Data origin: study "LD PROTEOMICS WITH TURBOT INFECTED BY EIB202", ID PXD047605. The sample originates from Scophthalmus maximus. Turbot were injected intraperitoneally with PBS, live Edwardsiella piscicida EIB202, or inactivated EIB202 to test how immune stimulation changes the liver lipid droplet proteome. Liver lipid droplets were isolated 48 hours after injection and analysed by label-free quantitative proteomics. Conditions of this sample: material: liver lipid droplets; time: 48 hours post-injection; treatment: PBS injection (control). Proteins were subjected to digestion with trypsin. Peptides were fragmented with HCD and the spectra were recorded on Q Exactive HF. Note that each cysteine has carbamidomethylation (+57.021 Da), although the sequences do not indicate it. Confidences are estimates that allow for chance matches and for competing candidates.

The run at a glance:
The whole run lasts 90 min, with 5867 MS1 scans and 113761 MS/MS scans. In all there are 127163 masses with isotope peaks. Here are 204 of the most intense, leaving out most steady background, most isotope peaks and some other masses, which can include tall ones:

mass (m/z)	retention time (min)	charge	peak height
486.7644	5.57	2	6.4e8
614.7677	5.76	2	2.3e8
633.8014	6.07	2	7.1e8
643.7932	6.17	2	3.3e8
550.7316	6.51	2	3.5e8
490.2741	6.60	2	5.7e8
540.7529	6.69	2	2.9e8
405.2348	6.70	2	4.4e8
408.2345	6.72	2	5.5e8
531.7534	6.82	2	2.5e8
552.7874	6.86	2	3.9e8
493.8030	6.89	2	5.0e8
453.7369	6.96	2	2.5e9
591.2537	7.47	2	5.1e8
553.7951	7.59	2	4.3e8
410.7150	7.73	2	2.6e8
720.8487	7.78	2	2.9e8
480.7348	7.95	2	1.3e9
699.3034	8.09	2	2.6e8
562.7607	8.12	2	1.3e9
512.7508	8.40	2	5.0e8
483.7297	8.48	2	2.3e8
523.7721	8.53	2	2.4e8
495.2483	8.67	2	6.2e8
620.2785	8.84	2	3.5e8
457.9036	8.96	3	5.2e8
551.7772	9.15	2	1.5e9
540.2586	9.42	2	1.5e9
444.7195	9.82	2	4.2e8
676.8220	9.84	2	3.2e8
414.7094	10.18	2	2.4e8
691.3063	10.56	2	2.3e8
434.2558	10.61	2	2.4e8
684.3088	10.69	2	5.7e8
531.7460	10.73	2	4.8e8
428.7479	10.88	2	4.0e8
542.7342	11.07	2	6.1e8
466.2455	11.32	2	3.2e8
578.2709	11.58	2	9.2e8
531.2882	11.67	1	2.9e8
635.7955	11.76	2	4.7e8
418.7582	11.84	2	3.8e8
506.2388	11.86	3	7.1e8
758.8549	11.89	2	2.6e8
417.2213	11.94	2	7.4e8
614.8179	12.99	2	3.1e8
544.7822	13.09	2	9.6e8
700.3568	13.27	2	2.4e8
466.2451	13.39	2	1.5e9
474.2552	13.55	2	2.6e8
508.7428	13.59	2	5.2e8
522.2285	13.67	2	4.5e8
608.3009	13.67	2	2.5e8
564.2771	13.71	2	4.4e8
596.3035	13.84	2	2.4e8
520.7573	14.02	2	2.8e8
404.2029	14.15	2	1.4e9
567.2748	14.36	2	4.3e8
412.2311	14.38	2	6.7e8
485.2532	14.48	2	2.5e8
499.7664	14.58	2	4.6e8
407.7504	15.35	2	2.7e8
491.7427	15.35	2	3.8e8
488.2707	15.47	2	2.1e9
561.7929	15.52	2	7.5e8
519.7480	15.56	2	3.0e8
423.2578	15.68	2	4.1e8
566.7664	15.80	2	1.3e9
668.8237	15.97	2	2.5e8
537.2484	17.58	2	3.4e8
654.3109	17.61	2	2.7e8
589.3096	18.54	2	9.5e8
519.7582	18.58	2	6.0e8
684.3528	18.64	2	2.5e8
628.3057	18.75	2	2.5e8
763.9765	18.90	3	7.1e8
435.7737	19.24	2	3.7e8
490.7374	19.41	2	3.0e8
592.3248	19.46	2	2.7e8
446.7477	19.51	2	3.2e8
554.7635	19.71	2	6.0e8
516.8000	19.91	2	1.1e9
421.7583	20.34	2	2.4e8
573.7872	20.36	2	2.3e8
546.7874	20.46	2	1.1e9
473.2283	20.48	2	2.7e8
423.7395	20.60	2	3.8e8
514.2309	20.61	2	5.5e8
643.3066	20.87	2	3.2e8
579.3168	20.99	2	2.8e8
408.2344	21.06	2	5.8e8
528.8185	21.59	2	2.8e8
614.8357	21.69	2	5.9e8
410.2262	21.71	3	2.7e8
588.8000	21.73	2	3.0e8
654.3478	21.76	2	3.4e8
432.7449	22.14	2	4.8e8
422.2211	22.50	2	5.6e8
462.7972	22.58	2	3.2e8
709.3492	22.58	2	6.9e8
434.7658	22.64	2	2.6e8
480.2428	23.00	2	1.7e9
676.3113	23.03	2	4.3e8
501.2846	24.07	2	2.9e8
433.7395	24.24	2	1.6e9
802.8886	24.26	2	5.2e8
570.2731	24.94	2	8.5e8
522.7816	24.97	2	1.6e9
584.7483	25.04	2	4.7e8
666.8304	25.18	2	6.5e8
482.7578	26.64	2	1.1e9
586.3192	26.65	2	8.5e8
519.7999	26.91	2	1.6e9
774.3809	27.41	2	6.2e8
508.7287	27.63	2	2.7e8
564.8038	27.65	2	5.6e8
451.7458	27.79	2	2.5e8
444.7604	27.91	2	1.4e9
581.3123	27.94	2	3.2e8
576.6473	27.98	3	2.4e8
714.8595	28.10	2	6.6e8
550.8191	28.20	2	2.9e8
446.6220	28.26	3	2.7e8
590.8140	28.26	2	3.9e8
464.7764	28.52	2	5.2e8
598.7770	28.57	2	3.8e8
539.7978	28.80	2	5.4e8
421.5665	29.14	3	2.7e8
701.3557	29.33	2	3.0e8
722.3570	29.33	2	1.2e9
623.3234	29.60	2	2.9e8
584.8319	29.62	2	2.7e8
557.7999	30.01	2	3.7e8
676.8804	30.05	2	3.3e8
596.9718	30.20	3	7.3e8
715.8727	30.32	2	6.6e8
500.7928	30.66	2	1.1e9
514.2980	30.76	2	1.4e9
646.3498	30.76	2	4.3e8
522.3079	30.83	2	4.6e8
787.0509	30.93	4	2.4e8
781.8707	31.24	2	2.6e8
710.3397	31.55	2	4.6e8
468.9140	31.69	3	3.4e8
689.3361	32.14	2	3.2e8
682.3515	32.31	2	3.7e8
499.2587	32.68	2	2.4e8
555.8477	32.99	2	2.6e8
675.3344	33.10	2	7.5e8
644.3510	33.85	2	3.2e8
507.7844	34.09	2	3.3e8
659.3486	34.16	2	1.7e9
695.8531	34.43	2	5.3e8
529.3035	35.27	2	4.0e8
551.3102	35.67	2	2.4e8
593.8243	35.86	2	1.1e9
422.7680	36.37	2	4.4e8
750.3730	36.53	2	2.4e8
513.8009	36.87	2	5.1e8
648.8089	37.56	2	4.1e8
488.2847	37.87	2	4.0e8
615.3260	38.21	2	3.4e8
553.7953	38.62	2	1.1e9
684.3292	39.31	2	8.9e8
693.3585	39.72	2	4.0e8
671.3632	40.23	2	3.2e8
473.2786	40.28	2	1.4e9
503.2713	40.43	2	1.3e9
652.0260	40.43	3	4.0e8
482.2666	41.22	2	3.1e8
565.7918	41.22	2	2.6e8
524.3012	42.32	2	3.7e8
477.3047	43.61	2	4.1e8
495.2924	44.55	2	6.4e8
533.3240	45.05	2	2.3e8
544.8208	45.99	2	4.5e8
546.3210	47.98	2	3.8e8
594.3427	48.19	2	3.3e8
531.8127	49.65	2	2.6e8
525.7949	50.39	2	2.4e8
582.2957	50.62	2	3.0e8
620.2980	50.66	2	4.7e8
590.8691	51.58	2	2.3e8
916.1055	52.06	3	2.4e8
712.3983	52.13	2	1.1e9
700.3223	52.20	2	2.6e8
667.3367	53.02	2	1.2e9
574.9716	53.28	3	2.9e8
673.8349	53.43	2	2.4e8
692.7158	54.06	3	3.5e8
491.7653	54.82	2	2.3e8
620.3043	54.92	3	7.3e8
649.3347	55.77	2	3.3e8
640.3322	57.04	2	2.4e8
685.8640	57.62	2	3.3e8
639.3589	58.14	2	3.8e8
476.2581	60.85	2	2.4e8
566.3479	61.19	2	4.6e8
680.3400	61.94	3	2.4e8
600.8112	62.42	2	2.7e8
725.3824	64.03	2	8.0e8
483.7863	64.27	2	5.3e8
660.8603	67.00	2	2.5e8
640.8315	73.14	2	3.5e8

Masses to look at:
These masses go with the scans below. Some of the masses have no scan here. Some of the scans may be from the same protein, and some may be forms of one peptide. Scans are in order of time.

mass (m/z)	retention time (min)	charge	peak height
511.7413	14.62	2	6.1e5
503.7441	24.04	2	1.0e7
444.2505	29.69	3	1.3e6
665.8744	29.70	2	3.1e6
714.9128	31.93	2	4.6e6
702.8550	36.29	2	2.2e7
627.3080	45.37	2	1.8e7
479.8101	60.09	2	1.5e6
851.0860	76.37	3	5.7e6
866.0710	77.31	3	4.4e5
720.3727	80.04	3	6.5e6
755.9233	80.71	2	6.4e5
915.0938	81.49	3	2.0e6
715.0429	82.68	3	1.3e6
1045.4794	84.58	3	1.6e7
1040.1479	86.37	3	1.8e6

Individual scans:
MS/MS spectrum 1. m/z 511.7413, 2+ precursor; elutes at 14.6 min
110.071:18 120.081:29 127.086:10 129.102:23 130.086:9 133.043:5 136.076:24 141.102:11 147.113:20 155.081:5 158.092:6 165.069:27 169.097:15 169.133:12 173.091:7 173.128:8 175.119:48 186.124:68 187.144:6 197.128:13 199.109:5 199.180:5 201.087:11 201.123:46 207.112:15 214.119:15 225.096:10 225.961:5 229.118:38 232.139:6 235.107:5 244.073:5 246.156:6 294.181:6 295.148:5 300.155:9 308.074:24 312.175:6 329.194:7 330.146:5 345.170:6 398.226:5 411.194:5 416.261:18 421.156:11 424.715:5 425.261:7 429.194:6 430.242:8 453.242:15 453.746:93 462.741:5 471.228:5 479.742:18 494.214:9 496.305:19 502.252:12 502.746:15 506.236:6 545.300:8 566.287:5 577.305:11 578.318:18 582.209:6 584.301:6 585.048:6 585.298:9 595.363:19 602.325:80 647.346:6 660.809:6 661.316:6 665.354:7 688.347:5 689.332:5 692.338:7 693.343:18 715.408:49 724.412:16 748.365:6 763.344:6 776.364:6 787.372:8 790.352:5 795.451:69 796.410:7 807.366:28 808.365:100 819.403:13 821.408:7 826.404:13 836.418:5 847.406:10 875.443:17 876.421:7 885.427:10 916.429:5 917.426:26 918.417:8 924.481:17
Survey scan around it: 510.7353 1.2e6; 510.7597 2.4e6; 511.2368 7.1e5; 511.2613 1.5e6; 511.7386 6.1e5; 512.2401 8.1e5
Labelled peaks: 175.119 (y1), 246.156 (y2), 416.261 (y4), 545.300 (y5), 602.325 (y6), 715.408 (y7), 875.443 (y8), 308.074 (b2), 421.156 (b3), 158.092 (y1-NH3), 585.298 (y6-NH3), 244.073 (b2-CH4SO), 479.742 (prec-CH4SO^2), 133.043 (Imm-C(cam))
Peptide call: M[Oxidation]CLGEGLAR - near certain, 99%
Looks chimeric with: NVDDFTGPR/2 at m/z 510.74, with 214.119 (b2), 329.194 (y3), 430.242 (y4), 577.305 (y5), 692.338 (y6), 807.366 (y7)

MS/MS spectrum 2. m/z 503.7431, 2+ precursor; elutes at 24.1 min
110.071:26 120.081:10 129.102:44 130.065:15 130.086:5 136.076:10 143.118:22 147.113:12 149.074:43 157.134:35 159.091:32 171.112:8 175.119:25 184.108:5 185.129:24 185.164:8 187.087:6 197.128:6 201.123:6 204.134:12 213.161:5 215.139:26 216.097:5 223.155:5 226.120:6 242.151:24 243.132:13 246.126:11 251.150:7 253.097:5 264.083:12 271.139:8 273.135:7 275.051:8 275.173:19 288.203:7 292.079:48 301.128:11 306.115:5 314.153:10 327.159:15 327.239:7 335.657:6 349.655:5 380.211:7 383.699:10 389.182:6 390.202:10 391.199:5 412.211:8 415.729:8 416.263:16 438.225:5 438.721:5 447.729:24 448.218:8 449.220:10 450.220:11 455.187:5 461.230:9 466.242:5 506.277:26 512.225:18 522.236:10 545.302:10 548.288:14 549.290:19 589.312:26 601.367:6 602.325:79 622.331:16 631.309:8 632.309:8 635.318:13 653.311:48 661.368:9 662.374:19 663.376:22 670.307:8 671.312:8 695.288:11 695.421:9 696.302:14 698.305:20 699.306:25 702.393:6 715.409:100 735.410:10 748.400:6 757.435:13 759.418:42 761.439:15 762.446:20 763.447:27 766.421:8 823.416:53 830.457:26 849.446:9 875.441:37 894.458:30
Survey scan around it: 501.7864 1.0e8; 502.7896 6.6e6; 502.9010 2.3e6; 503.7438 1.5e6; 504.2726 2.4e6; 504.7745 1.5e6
Against scan 1, this peptide measures about 16.00 Da lighter. Recurring here: scan 1's y1, y4, y5, y6, y7 and y8. Shifted by that mass: that scan's b2 to 292.079.
Labelled peaks: 175.119 (y1), 416.263 (y4), 545.302 (y5), 602.325 (y6), 715.409 (y7), 875.441 (y8), 438.225 (y8^2), 292.079 (b2), 264.083 (a2)
Peptide call: MCLGEGLAR - near certain, 99%
Looks chimeric with: IAGLM[Oxidation]AM[Oxidation]IR/2 at m/z 504.27, with 185.129 (b2), 242.151 (b3), 288.203 (y2), 506.277 (y4), 653.311 (y5), 823.416 (y7), 894.458 (y8)

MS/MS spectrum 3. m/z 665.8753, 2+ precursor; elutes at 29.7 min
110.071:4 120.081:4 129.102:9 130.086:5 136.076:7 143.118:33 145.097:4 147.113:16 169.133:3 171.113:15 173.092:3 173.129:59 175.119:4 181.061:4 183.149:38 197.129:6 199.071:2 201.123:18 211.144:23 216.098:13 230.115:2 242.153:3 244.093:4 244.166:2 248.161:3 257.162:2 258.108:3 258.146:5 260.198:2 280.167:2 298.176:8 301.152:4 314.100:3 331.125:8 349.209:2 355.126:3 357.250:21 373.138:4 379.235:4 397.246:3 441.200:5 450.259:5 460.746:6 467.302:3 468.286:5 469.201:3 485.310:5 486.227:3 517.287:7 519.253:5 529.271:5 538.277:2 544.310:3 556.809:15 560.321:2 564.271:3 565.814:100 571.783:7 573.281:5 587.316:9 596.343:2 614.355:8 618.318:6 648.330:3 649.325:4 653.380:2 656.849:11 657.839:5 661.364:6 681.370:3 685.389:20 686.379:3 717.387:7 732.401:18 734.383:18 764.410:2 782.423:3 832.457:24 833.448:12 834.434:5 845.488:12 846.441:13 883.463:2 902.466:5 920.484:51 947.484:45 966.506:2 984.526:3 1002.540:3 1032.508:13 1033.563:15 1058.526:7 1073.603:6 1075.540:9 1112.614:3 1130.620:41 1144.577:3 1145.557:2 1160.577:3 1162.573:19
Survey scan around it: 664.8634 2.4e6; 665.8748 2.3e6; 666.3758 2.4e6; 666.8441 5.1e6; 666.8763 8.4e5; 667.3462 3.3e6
Labelled peaks: 147.113 (y1), 248.161 (y2), 349.209 (y3), 450.259 (y4), 587.316 (y5), 734.383 (y6), 833.448 (y7), 920.484 (y8), 460.746 (y8^2), 1033.563 (y9), 517.287 (y9^2), 1130.620 (y10), 565.814 (y10^2), 201.123 (b2), 298.176 (b3), 129.102 (y1-H2O), 130.086 (y1-NH3), 902.466 (y8-H2O), 1112.614 (y10-H2O), 556.809 (y10-H2O^2), 280.167 (b3-H2O), 173.129 (a2), 169.133 (int. VP-CO), 183.149 (int. PL-CO), 197.129 (int. VP), 211.144 (int. PL), 397.246 (int. VPLS), 544.310 (int. PLSVF), 681.370 (int. PLSVFH), 110.071 (Imm-H), 120.081 (Imm-F)
Peptide call: TVPLSVFHTTTK - near certain, 99%

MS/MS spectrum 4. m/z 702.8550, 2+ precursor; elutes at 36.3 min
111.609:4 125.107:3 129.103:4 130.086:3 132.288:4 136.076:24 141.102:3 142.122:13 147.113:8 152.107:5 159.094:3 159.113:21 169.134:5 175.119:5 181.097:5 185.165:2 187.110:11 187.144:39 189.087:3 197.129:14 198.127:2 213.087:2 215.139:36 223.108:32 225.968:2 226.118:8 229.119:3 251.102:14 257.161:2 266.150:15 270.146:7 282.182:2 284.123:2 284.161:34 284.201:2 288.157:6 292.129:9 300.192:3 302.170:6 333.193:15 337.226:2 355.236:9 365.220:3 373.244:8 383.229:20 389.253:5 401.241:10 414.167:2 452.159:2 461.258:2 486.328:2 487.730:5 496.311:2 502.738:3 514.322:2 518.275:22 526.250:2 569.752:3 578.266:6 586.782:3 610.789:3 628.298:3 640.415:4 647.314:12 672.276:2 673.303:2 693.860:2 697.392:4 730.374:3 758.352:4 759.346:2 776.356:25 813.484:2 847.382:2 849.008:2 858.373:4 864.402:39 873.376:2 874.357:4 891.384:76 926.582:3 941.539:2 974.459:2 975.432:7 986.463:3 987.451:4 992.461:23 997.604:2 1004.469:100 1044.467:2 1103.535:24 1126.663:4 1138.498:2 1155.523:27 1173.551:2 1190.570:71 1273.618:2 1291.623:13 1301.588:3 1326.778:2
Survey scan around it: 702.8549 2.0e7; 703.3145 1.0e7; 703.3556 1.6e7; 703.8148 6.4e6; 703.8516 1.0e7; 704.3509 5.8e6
Labelled peaks: 147.113 (y1), 333.193 (y2), 461.258 (y3), 518.275 (y4), 647.314 (y5), 776.356 (y6), 891.384 (y7), 1004.469 (y8), 502.738 (y8^2), 1103.535 (y9), 1190.570 (y10), 1291.623 (y11), 215.139 (b2), 302.170 (b3), 401.241 (b4), 514.322 (b5), 129.103 (y1-H2O), 130.086 (y1-NH3), 758.352 (y6-H2O), 873.376 (y7-H2O), 874.357 (y7-NH3), 986.463 (y8-H2O), 987.451 (y8-NH3), 1173.551 (y10-NH3), 586.782 (y10-H2O^2), 1273.618 (y11-H2O), 197.129 (b2-H2O), 284.161 (b3-H2O), 383.229 (b4-H2O), 496.311 (b5-H2O), 187.144 (a2), 373.244 (a4), 486.328 (a5), 159.113 (int. SV-CO), 187.110 (int. SV), 189.087 (int. TS), 229.119 (int. LD), 270.146 (int. TSV-H2O), 282.182 (int. SVL-H2O), 288.157 (int. TSV), 300.192 (int. SVL), 159.094 (Imm-W)
Peptide call: LTSVLDEEGQWK - near certain, 99%

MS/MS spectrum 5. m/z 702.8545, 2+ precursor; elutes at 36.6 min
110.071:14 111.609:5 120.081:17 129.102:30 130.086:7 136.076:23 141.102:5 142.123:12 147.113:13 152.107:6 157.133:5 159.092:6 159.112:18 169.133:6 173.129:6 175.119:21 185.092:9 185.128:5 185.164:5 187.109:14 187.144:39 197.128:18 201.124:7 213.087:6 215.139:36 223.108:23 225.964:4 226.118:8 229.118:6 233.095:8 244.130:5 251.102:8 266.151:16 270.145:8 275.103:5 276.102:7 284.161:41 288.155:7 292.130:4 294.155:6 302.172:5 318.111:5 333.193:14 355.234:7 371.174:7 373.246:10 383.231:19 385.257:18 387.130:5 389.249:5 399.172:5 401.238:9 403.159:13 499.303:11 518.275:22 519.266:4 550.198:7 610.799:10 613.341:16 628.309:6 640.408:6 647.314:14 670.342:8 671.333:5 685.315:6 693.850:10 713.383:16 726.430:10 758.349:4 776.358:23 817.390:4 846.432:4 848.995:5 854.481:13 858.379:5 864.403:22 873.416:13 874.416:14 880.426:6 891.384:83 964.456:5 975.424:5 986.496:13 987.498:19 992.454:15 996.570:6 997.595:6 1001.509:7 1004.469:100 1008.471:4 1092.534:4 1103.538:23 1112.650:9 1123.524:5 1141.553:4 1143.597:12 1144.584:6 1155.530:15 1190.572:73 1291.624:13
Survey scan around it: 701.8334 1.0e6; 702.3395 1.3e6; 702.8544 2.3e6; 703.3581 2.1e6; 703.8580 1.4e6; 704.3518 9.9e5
Same precursor as scan 4 and at about the same time. Shared peaks include scan 4's y4, y5, y6, y7, y8, y9, y10 and y11.
Labelled peaks: 147.113 (y1), 333.193 (y2), 518.275 (y4), 647.314 (y5), 776.358 (y6), 891.384 (y7), 1004.469 (y8), 1103.538 (y9), 1190.572 (y10), 1291.624 (y11), 215.139 (b2), 302.172 (b3), 401.238 (b4), 129.102 (y1-H2O), 130.086 (y1-NH3), 758.349 (y6-H2O), 197.128 (b2-H2O), 284.161 (b3-H2O), 383.231 (b4-H2O), 187.144 (a2), 373.246 (a4), 693.850 (prec-H2O^2), 159.112 (int. SV-CO), 187.109 (int. SV), 201.124 (int. LD-CO), 229.118 (int. LD), 270.145 (int. TSV-H2O), 288.155 (int. TSV), 159.092 (Imm-W)
Peptide call: LTSVLDEEGQWK - near certain, 99%

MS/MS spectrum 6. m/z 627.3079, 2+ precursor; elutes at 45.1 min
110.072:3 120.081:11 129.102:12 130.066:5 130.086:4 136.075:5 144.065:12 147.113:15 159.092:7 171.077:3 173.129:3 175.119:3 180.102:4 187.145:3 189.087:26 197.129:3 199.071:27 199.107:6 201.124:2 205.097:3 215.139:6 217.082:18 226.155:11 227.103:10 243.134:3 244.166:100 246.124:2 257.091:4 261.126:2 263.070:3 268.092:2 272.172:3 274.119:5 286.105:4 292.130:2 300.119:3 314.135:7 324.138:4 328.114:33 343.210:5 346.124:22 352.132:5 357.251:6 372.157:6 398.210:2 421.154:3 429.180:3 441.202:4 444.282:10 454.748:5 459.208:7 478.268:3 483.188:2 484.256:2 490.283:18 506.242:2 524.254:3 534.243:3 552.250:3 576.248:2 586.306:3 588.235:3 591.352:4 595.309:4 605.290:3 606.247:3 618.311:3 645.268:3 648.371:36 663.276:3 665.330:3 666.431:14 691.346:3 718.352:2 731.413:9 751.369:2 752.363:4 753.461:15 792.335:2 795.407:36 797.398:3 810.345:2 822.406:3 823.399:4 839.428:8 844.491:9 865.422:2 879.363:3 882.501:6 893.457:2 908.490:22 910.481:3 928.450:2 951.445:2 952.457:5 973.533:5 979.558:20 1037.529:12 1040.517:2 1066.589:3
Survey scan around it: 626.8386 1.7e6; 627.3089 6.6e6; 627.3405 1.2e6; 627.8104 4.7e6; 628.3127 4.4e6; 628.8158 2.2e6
Labelled peaks: 147.113 (y1), 244.166 (y2), 357.251 (y3), 444.282 (y4), 591.352 (y5), 648.371 (y6), 795.407 (y7), 398.210 (y7^2), 908.490 (y8), 454.748 (y8^2), 1037.529 (y9), 217.082 (b2), 346.124 (b3), 459.208 (b4), 606.247 (b5), 129.102 (y1-H2O), 130.086 (y1-NH3), 226.155 (y2-H2O), 731.413 (y7-CH4SO), 844.491 (y8-CH4SO), 973.533 (y9-CH4SO), 199.071 (b2-H2O), 328.114 (b3-H2O), 441.202 (b4-H2O), 588.235 (b5-H2O), 879.363 (b8-H2O), 189.087 (a2), 595.309 (prec-CH4SO^2), 173.129 (int. SI-CO), 201.124 (int. SI), 205.097 (int. GF), 215.139 (int. EL-CO), 243.134 (int. EL), 261.126 (int. LM[Oxidation]), 292.130 (int. GFS), 352.132 (int. M[Oxidation]GF), 120.081 (Imm-F)
Peptide call: DTELM[Oxidation]GFSIPK - near certain, 99%
Looks chimeric with: WSPESPLLAPR/2 at m/z 626.84, with 175.119 (y1), 272.172 (y2), 274.119 (b2), 343.210 (y3), 666.431 (y6), 753.461 (y7), 882.501 (y8), 979.558 (y9), 1066.589 (y10)

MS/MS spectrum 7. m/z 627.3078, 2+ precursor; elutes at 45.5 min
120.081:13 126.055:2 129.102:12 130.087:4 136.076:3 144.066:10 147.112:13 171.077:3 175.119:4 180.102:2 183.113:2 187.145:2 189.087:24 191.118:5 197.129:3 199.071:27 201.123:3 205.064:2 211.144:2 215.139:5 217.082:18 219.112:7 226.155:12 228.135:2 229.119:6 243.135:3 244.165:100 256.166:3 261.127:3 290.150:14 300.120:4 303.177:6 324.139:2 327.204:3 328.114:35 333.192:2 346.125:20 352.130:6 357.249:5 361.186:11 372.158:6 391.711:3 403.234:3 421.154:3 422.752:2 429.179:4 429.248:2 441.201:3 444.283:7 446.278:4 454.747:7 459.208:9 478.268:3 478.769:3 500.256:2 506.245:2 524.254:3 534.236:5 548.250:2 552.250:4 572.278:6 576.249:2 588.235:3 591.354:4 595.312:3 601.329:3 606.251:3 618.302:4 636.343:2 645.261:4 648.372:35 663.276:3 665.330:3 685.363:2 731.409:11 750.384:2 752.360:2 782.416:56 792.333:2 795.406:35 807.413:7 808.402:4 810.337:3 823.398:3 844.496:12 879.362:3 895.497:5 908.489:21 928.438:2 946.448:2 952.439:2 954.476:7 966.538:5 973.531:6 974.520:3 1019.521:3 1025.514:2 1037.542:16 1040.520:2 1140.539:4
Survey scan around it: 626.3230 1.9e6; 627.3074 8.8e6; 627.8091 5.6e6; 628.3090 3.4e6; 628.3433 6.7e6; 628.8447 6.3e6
The same precursor as scan 6 and at about the same time. Recurring here: scan 6's y3, y4, y5, y6, y7, y8, y8^2 and y9.
Labelled peaks: 147.112 (y1), 244.165 (y2), 357.249 (y3), 444.283 (y4), 591.354 (y5), 648.372 (y6), 795.406 (y7), 908.489 (y8), 454.747 (y8^2), 1037.542 (y9), 217.082 (b2), 346.125 (b3), 459.208 (b4), 606.251 (b5), 810.337 (b7), 129.102 (y1-H2O), 130.087 (y1-NH3), 226.155 (y2-H2O), 731.409 (y7-CH4SO), 844.496 (y8-CH4SO), 422.752 (y8-CH4SO^2), 973.531 (y9-CH4SO), 1019.521 (y9-H2O), 199.071 (b2-H2O), 328.114 (b3-H2O), 441.201 (b4-H2O), 588.235 (b5-H2O), 645.261 (b6-H2O), 792.333 (b7-H2O), 879.362 (b8-H2O), 946.448 (b9-CH4SO), 189.087 (a2), 595.312 (prec-CH4SO^2), 618.302 (prec-H2O^2), 183.113 (int. SI-H2O), 201.123 (int. SI), 205.064 (int. M[Oxidation]G), 211.144 (int. IP), 215.139 (int. EL-CO), 243.135 (int. EL), 261.127 (int. LM[Oxidation]), 352.130 (int. M[Oxidation]GF), 120.081 (Imm-F)
Peptide call: DTELM[Oxidation]GFSIPK - near certain, 99%

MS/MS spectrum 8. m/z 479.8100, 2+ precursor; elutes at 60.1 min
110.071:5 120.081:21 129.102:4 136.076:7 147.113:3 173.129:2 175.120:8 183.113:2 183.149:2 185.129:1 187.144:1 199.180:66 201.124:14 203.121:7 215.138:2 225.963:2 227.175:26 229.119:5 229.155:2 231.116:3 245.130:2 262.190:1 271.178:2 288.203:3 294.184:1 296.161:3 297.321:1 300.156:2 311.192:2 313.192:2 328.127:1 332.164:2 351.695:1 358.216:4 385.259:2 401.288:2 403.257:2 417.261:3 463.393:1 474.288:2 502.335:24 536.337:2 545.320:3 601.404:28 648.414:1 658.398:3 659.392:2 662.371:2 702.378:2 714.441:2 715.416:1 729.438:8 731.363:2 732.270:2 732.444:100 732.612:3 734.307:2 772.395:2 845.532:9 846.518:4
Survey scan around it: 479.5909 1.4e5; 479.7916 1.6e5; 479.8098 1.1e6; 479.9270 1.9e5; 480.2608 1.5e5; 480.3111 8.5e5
Labelled peaks: 175.120 (y1), 288.203 (y2), 401.288 (y3), 502.335 (y4), 601.404 (y5), 732.444 (y6), 845.532 (y7), 227.175 (b2), 358.216 (b3), 271.178 (y2-NH3), 714.441 (y6-H2O), 715.416 (y6-NH3), 199.180 (a2), 173.129 (int. VT-CO), 183.113 (int. VT-H2O), 187.144 (int. TL-CO), 201.124 (int. VT), 203.121 (int. MV-CO), 215.138 (int. TL), 231.116 (int. MV), 245.130 (int. IM), 332.164 (int. MVT)
Peptide call: LIMVTLLR - near certain, 99%

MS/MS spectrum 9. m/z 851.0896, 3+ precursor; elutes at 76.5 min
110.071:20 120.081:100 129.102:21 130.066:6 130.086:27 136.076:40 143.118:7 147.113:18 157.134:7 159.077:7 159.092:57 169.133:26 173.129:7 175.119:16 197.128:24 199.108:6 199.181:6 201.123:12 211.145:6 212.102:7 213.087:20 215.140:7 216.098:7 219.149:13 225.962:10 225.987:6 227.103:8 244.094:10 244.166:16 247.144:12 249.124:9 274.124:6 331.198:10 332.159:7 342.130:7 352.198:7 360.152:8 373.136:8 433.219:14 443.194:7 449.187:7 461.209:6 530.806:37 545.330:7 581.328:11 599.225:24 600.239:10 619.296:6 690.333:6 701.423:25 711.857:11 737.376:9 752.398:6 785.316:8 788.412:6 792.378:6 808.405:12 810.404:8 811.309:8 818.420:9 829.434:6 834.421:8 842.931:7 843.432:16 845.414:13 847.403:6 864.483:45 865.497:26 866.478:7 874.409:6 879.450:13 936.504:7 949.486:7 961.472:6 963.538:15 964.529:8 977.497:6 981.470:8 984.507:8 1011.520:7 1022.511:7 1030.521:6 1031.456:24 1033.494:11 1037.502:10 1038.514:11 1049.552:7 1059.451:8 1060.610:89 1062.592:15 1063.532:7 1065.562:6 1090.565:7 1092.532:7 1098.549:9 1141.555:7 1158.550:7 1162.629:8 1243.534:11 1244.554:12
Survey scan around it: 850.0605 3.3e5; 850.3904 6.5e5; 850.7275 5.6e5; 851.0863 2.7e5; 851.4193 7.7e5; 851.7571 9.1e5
Labelled peaks: 147.113 (y1), 244.166 (y2), 331.198 (y3), 545.330 (y5), 701.423 (y7), 864.483 (y8), 963.538 (y9), 1060.610 (y10), 530.806 (y10^2), 581.328 (y11^2), 247.144 (b2), 433.219 (b3), 1031.456 (b9), 1243.534 (b11), 129.102 (y1-H2O), 130.086 (y1-NH3), 752.398 (y14-NH3^2), 219.149 (a2), 845.414 (prec-NH3^3), 169.133 (int. PV-CO), 173.129 (int. VT-CO), 197.128 (int. PV), 199.108 (int. TP), 201.123 (int. VT), 213.087 (int. PD), 215.140 (int. TL), 227.103 (int. PE), 244.094 (int. DAG), 249.124 (int. FT), 342.130 (int. PED), 373.136 (int. EDAG), 120.081 (Imm-F), 136.076 (Imm-Y), 159.092 (Imm-W)
Peptide call: FVWPEDAGEPDFTPVYGVTLSPK - near certain, 99%

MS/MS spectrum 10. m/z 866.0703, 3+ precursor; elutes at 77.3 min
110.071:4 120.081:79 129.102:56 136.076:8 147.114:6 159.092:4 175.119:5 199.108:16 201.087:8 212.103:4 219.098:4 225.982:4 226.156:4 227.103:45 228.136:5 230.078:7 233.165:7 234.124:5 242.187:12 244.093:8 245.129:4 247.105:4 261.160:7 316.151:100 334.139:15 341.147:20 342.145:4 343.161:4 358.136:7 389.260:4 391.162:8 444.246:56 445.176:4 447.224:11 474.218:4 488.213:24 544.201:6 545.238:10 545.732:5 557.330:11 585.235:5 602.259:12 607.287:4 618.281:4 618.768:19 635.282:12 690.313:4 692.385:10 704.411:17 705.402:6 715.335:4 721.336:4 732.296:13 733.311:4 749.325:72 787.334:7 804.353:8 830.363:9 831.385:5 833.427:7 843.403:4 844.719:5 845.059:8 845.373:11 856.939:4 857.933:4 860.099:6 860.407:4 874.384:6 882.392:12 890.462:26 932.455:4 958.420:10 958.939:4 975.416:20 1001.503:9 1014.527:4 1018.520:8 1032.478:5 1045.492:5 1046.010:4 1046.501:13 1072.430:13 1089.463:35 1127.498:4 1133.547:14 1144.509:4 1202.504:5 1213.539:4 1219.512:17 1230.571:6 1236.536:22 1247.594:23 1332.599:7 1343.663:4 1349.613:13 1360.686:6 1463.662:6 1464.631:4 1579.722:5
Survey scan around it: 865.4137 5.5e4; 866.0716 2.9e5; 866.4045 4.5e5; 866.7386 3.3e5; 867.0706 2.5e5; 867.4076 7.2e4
Labelled peaks: 219.098 (y2), 316.151 (y3), 444.246 (y4), 557.330 (y5), 890.462 (y8), 1018.520 (y9), 1133.547 (y10), 1247.594 (y11), 1360.686 (y12), 245.129 (b2), 488.213 (b4), 635.282 (b5), 749.325 (b6), 975.416 (b8), 1089.463 (b9), 1236.536 (b10), 1349.613 (b11), 1463.662 (b12), 201.087 (y2-H2O), 1001.503 (y9-NH3), 1230.571 (y11-NH3), 1343.663 (y12-NH3), 342.145 (b3-NH3), 732.296 (b6-NH3), 1072.430 (b9-NH3), 1219.512 (b10-NH3), 1332.599 (b11-NH3), 607.287 (a5), 199.108 (int. PE-CO), 212.103 (int. PN), 226.156 (int. KP), 227.103 (int. PE), 228.136 (int. LN), 230.078 (int. ND), 233.165 (int. FL-CO), 242.187 (int. LK), 244.093 (int. NE), 261.160 (int. FL), 334.139 (int. GEF), 341.147 (int. PNE), 343.161 (int. LND), 358.136 (int. NDQ), 391.162 (int. NEF), 447.224 (int. GEFL), 602.259 (int. PNEFN), 120.081 (Imm-F)
Peptide call: FPNEFNPENFLNDQGEFLKPEA - near certain, 99%

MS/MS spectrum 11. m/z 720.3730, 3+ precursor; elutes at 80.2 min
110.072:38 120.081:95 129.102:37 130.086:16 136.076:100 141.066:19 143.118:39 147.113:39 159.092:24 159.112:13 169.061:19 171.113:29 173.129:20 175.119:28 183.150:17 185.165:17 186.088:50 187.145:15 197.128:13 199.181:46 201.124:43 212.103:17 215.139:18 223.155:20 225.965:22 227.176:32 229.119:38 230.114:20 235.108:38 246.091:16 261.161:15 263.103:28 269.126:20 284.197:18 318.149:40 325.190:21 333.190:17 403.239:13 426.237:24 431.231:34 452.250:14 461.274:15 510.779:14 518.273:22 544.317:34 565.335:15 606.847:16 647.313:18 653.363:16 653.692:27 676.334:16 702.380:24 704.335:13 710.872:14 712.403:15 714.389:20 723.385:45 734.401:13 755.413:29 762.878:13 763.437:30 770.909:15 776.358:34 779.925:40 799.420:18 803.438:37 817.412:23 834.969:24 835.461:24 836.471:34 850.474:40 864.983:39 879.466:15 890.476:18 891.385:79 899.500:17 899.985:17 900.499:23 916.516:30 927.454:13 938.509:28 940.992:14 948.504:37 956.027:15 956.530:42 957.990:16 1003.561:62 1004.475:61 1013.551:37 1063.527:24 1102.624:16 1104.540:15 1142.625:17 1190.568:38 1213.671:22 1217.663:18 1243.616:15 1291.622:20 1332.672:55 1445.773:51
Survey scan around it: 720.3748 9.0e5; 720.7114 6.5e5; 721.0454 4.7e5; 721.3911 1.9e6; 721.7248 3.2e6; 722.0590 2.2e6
Against scan 4, this peptide measures about 754.40 Da heavier. Recurring here: that scan's y2, y4, y5, y6, y7, y8, y10 and y11.
Labelled peaks: 147.113 (y1), 333.190 (y2), 518.273 (y4), 647.313 (y5), 776.358 (y6), 891.385 (y7), 1004.475 (y8), 1190.568 (y10), 1291.622 (y11), 171.113 (b2), 318.149 (b3), 431.231 (b4), 544.317 (b5), 755.413 (b7), 129.102 (y1-H2O), 130.086 (y1-NH3), 143.118 (a2), 403.239 (a4), 325.190 (int. IPN), 426.237 (int. PNLT), 159.092 (Imm-W)
Peptide call: GIM[Oxidation]IIPNLTSVLDEEGQWK - near certain, 99%

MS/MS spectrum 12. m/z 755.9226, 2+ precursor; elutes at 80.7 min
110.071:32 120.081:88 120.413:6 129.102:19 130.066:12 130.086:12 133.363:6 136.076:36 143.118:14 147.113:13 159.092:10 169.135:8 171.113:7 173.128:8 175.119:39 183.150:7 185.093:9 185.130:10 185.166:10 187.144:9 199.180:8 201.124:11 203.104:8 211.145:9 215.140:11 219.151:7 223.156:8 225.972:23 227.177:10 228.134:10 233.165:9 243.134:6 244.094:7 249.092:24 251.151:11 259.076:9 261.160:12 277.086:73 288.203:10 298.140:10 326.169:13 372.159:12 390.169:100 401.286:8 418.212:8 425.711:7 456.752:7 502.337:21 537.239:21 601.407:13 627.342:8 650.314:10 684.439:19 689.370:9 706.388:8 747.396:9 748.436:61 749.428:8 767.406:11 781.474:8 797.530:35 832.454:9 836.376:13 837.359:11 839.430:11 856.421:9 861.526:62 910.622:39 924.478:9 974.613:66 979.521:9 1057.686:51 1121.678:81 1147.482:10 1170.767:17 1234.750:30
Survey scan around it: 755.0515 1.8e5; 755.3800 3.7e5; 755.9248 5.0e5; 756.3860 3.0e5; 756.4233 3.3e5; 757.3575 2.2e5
Compared with scan 8, this peptide measures about 552.23 Da heavier. Shared peaks include scan 8's y1, y2, y3, y4 and y5.
Labelled peaks: 175.119 (y1), 288.203 (y2), 401.286 (y3), 502.337 (y4), 601.407 (y5), 748.436 (y6), 861.526 (y7), 974.613 (y8), 1121.678 (y9), 1234.750 (y10), 277.086 (b2), 390.169 (b3), 537.239 (b4), 650.314 (b5), 684.439 (y6-CH4SO), 797.530 (y7-CH4SO), 1057.686 (y9-CH4SO), 1170.767 (y10-CH4SO), 259.076 (b2-H2O), 326.169 (b3-CH4SO), 372.159 (b3-H2O), 249.092 (a2), 747.396 (prec-NH3^2), 173.128 (int. VT-CO), 187.144 (int. TL-CO), 199.180 (int. LI-CO), 201.124 (int. VT), 215.140 (int. TL), 227.177 (int. LI), 233.165 (int. LF-CO), 243.134 (int. EL), 261.160 (int. LF), 120.081 (Imm-F)
Peptide call: M[Oxidation]ELFLIM[Oxidation]VTLLR - near certain, 99%

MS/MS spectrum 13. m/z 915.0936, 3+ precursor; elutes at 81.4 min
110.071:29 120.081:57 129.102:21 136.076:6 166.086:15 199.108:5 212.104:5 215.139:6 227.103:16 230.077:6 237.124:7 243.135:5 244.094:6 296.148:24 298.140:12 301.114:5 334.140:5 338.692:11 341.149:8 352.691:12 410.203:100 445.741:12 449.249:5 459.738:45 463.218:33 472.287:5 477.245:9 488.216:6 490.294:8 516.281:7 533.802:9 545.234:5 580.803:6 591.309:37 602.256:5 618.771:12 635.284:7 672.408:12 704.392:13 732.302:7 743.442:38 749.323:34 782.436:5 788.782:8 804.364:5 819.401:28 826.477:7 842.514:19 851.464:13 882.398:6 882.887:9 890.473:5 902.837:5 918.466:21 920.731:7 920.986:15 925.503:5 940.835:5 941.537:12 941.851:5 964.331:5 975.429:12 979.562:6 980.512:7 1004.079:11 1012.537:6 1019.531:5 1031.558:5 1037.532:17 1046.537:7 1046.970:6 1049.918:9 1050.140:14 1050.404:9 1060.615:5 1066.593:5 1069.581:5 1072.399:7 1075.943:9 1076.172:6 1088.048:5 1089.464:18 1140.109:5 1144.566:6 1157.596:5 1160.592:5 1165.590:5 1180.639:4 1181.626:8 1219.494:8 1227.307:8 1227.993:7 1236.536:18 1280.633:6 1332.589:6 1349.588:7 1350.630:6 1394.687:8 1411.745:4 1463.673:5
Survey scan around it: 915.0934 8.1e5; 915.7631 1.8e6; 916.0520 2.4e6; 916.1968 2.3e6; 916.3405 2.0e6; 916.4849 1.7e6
Against scan 10, the neutral mass is about 147.07 Da heavier. The peaks in common include that scan's b4, b5, b6, b8, b9, b10 and b12. Shifted by that mass: scan 10's y3 to 463.218 (y4 here), y4 to 591.309 (y5 here), y5 to 704.392 (y6 here), y8 to 1037.532 (y9 here), y9 to 1165.590 (y10 here).
Labelled peaks: 166.086 (y1), 237.124 (y2), 463.218 (y4), 591.309 (y5), 704.392 (y6), 851.464 (y7), 980.512 (y8), 1037.532 (y9), 1165.590 (y10), 1280.633 (y11), 488.216 (b4), 635.284 (b5), 749.323 (b6), 975.429 (b8), 1089.464 (b9), 1236.536 (b10), 1463.673 (b12), 1019.531 (y9-H2O), 819.401 (y14-NH3^2), 732.302 (b6-NH3), 1219.494 (b10-NH3), 1332.589 (b11-NH3), 298.140 (int. PEA), 301.114 (int. DQG), 334.140 (int. GEF), 341.149 (int. PNE), 602.256 (int. PNEFN), 120.081 (Imm-F)
Peptide call: FPNEFNPENFLNDQGEFLKPEAF - near certain, 99%

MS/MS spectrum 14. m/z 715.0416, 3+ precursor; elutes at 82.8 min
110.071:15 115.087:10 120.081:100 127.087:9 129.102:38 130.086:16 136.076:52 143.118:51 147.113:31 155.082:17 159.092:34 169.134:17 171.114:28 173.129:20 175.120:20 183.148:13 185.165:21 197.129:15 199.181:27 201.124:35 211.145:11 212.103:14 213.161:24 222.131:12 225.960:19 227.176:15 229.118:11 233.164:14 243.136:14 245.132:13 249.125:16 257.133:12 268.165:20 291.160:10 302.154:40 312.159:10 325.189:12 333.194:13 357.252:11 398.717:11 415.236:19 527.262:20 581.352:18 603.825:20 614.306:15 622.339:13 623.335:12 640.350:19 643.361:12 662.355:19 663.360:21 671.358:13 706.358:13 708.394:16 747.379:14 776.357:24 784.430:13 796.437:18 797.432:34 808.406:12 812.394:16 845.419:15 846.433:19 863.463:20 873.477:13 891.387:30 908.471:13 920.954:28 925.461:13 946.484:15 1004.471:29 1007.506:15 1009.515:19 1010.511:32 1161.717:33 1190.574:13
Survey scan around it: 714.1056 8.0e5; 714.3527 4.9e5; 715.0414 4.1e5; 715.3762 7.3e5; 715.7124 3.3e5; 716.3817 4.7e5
Compared with scan 11, this peptide measures about 15.99 Da lighter. Recurring here: that scan's b2, y1, y2, y6, y7, y8 and y10. Moved by the same mass: that scan's b3 to 302.154, b4 to 415.236.
Labelled peaks: 147.113 (y1), 333.194 (y2), 776.357 (y6), 891.387 (y7), 1004.471 (y8), 1190.574 (y10), 808.406 (y14^2), 171.114 (b2), 302.154 (b3), 415.236 (b4), 129.102 (y1-H2O), 130.086 (y1-NH3), 143.118 (a2), 325.189 (int. IPN), 159.092 (Imm-W)
Peptide call: GIMIIPNLTSVLDEEGQWK - near certain, 99%

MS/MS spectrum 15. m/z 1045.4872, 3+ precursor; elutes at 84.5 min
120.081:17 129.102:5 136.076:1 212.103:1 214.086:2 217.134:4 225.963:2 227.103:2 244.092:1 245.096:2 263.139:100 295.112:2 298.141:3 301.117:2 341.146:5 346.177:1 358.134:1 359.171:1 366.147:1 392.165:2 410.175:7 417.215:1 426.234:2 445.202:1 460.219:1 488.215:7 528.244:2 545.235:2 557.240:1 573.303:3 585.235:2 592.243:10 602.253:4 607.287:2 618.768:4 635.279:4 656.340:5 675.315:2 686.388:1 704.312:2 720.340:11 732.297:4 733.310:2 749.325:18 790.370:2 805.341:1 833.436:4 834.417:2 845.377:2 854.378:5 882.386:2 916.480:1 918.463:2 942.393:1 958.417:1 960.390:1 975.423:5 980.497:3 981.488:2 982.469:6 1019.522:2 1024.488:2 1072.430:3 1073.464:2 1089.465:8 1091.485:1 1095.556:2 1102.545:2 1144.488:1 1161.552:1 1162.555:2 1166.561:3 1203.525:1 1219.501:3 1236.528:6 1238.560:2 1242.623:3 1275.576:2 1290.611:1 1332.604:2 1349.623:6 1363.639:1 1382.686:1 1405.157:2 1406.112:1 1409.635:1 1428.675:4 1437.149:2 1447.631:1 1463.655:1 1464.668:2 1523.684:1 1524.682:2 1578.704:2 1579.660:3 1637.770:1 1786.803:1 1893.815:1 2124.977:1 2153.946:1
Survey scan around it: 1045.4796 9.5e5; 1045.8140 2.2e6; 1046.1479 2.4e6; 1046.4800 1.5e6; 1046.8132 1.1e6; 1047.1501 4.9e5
Against scan 13, the neutral mass is about 391.18 Da heavier. Shared peaks include that scan's b4, b5, b6, b8, b9, b10 and b12. Shifted by that mass: that scan's y5 to 982.469 (y8 here), y6 to 1095.556 (y9 here), y7 to 1242.623 (y10 here).
Labelled peaks: 263.139 (y2), 410.175 (y3), 557.240 (y4), 854.378 (y7), 982.469 (y8), 1095.556 (y9), 1242.623 (y10), 1428.675 (y12), 359.171 (b3), 488.215 (b4), 635.279 (b5), 749.325 (b6), 975.423 (b8), 1089.465 (b9), 1236.528 (b10), 1349.623 (b11), 1463.655 (b12), 1578.704 (b13), 346.177 (y3-CH4SO), 392.165 (y3-H2O), 1437.149 (y24-NH3^2), 732.297 (b6-NH3), 1072.430 (b9-NH3), 1219.501 (b10-NH3), 1332.604 (b11-NH3), 217.134 (a2), 460.219 (a4), 607.287 (a5), 212.103 (int. PN), 227.103 (int. PE), 244.092 (int. NE), 245.096 (int. M[Oxidation]P), 295.112 (int. FM[Oxidation]), 298.141 (int. PEA), 301.117 (int. DQG), 341.146 (int. PNE), 358.134 (int. NDQ), 366.147 (int. AFM[Oxidation]), 426.234 (int. KPEA), 592.243 (int. PEAFM[Oxidation]), 602.253 (int. PNEFN), 120.081 (Imm-F), 1464.668 (b12+i)
Peptide call: FPNEFNPENFLNDQGEFLKPEAFM[Oxidation]PF - very likely, 90%

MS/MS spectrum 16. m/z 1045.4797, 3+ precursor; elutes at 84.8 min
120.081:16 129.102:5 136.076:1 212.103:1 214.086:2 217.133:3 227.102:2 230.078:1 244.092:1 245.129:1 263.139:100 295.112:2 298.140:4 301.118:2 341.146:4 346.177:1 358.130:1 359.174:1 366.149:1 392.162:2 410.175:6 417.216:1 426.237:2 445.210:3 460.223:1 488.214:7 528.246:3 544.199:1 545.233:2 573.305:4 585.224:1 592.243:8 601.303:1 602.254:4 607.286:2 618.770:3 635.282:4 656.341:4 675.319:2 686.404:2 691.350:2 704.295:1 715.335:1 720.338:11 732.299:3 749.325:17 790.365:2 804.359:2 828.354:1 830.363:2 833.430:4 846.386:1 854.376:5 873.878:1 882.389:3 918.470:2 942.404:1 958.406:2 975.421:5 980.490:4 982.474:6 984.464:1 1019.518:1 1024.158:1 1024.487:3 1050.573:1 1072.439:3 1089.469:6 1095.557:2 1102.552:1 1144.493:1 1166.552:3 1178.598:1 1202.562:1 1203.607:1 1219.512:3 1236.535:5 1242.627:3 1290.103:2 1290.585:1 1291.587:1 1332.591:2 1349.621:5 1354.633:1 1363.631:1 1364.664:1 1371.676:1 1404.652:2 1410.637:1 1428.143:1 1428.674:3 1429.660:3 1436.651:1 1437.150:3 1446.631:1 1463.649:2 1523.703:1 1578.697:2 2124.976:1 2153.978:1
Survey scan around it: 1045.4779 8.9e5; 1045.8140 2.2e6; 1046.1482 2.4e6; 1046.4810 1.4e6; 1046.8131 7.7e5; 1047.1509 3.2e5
The same precursor as scan 15 and at about the same time. Shared peaks include that scan's b13, y2, y3, y7, y8, y9, y10 and y12.
Labelled peaks: 263.139 (y2), 410.175 (y3), 854.376 (y7), 982.474 (y8), 1095.557 (y9), 1242.627 (y10), 1371.676 (y11), 1428.674 (y12), 245.129 (b2), 359.174 (b3), 488.214 (b4), 635.282 (b5), 749.325 (b6), 846.386 (b7), 975.421 (b8), 1089.469 (b9), 1236.535 (b10), 1349.621 (b11), 1463.649 (b12), 1578.697 (b13), 1436.651 (b24^2), 346.177 (y3-CH4SO), 392.162 (y3-H2O), 918.470 (y8-CH4SO), 1354.633 (y11-NH3), 1437.150 (y24-NH3^2), 732.299 (b6-NH3), 958.406 (b8-NH3), 1072.439 (b9-NH3), 1219.512 (b10-NH3), 1332.591 (b11-NH3), 1446.631 (b12-NH3), 1428.143 (b24-NH3^2), 217.133 (a2), 460.223 (a4), 607.286 (a5), 212.103 (int. PN), 227.102 (int. PE), 230.078 (int. ND), 244.092 (int. NE), 295.112 (int. FM[Oxidation]), 298.140 (int. PEA), 341.146 (int. PNE), 366.149 (int. AFM[Oxidation]), 426.237 (int. KPEA), 445.210 (int. PEAF), 592.243 (int. PEAFM[Oxidation]), 601.303 (int. PENFL), 602.254 (int. PNEFN), 120.081 (Imm-F)
Peptide call: FPNEFNPENFLNDQGEFLKPEAFM[Oxidation]PF - near certain, 98%

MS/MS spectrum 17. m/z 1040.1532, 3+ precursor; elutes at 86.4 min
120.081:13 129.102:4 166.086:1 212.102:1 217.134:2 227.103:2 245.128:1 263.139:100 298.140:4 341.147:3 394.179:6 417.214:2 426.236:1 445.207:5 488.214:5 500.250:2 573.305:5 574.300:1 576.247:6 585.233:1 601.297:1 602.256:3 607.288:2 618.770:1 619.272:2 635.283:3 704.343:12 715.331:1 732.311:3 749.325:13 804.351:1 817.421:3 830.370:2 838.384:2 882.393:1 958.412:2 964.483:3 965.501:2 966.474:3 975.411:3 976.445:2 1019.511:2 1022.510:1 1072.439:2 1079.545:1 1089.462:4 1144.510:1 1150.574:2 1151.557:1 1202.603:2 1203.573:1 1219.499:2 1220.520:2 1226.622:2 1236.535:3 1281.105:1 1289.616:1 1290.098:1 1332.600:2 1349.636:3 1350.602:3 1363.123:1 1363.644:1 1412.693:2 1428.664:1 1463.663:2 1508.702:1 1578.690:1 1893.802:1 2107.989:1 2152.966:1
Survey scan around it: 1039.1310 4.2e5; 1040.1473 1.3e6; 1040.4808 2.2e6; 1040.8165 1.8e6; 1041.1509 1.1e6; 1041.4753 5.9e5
Against scan 16, the neutral mass is about 15.98 Da lighter. The peaks in common include scan 16's b6, b8, b9, b10, b11, b12, b13 and y2. Shifted by that mass, divided by the ion's charge: that scan's b24^2 to 1428.664, y7 to 838.384, y8 to 966.474, y10 to 1226.622, y12 to 1412.693.
Labelled peaks: 166.086 (y1), 263.139 (y2), 394.179 (y3), 838.384 (y7), 966.474 (y8), 1079.545 (y9), 1226.622 (y10), 1412.693 (y12), 245.128 (b2), 488.214 (b4), 635.283 (b5), 749.325 (b6), 975.411 (b8), 1089.462 (b9), 1236.535 (b10), 1349.636 (b11), 1463.663 (b12), 1578.690 (b13), 2152.966 (b18), 1289.616 (b22^2), 1363.123 (b23^2), 1428.664 (b24^2), 732.311 (b6-NH3), 1072.439 (b9-NH3), 1219.499 (b10-NH3), 1332.600 (b11-NH3), 1281.105 (b22-NH3^2), 217.134 (a2), 607.288 (a5), 212.102 (int. PN), 227.103 (int. PE), 298.140 (int. PEA), 341.147 (int. PNE), 426.236 (int. KPEA), 445.207 (int. PEAF), 576.247 (int. PEAFM), 601.297 (int. PENFL), 602.256 (int. PNEFN), 120.081 (Imm-F)
Peptide call: FPNEFNPENFLNDQGEFLKPEAFMPF - near certain, 98%

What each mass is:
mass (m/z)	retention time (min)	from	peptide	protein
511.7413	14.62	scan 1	M[Oxidation]CLGEGLAR	Cytochrome P450 2F2-like (A0A8D3CZF8)
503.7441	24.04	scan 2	MCLGEGLAR	Cytochrome P450 2F2-like (A0A8D3CZF8)
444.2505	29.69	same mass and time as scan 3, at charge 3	TVPLSVFHTTTK	Cytochrome P450 2F2-like (A0A8D3CZF8)
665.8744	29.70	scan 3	TVPLSVFHTTTK	Cytochrome P450 2F2-like (A0A8D3CZF8)
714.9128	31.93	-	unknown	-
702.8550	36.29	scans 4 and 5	LTSVLDEEGQWK	Cytochrome P450 2F2-like (A0A8D3CZF8)
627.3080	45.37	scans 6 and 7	DTELM[Oxidation]GFSIPK	Cytochrome P450 2F2-like (A0A8D3CZF8)
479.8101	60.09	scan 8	LIMVTLLR	Cytochrome P450 2F2-like (A0A8D3CZF8)
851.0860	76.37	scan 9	FVWPEDAGEPDFTPVYGVTLSPK	Cytochrome P450 2F2-like (A0A8D3CZF8)
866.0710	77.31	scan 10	FPNEFNPENFLNDQGEFLKPEA	Cytochrome P450 2F2-like (A0A8D3CZF8)
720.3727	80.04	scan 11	GIM[Oxidation]IIPNLTSVLDEEGQWK	Cytochrome P450 2F2-like (A0A8D3CZF8)
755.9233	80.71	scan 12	M[Oxidation]ELFLIM[Oxidation]VTLLR	Cytochrome P450 2F2-like (A0A8D3CZF8)
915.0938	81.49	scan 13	FPNEFNPENFLNDQGEFLKPEAF	Cytochrome P450 2F2-like (A0A8D3CZF8)
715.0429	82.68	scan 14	GIMIIPNLTSVLDEEGQWK	Cytochrome P450 2F2-like (A0A8D3CZF8)
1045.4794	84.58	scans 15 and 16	FPNEFNPENFLNDQGEFLKPEAFM[Oxidation]PF	Cytochrome P450 2F2-like (A0A8D3CZF8)
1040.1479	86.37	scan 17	FPNEFNPENFLNDQGEFLKPEAFMPF	Cytochrome P450 2F2-like (A0A8D3CZF8)

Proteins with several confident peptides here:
- Scans 1, 2, 3, 4, 5, 6, 7, 8, 9, 10, 11, 12, 13, 14, 15, 16 and 17: 11 peptides of Cytochrome P450 2F2-like (LOC118315599, A0A8D3CZF8). These scans cover residues 411-478, 484-504 and 508-530 of its 541 residues.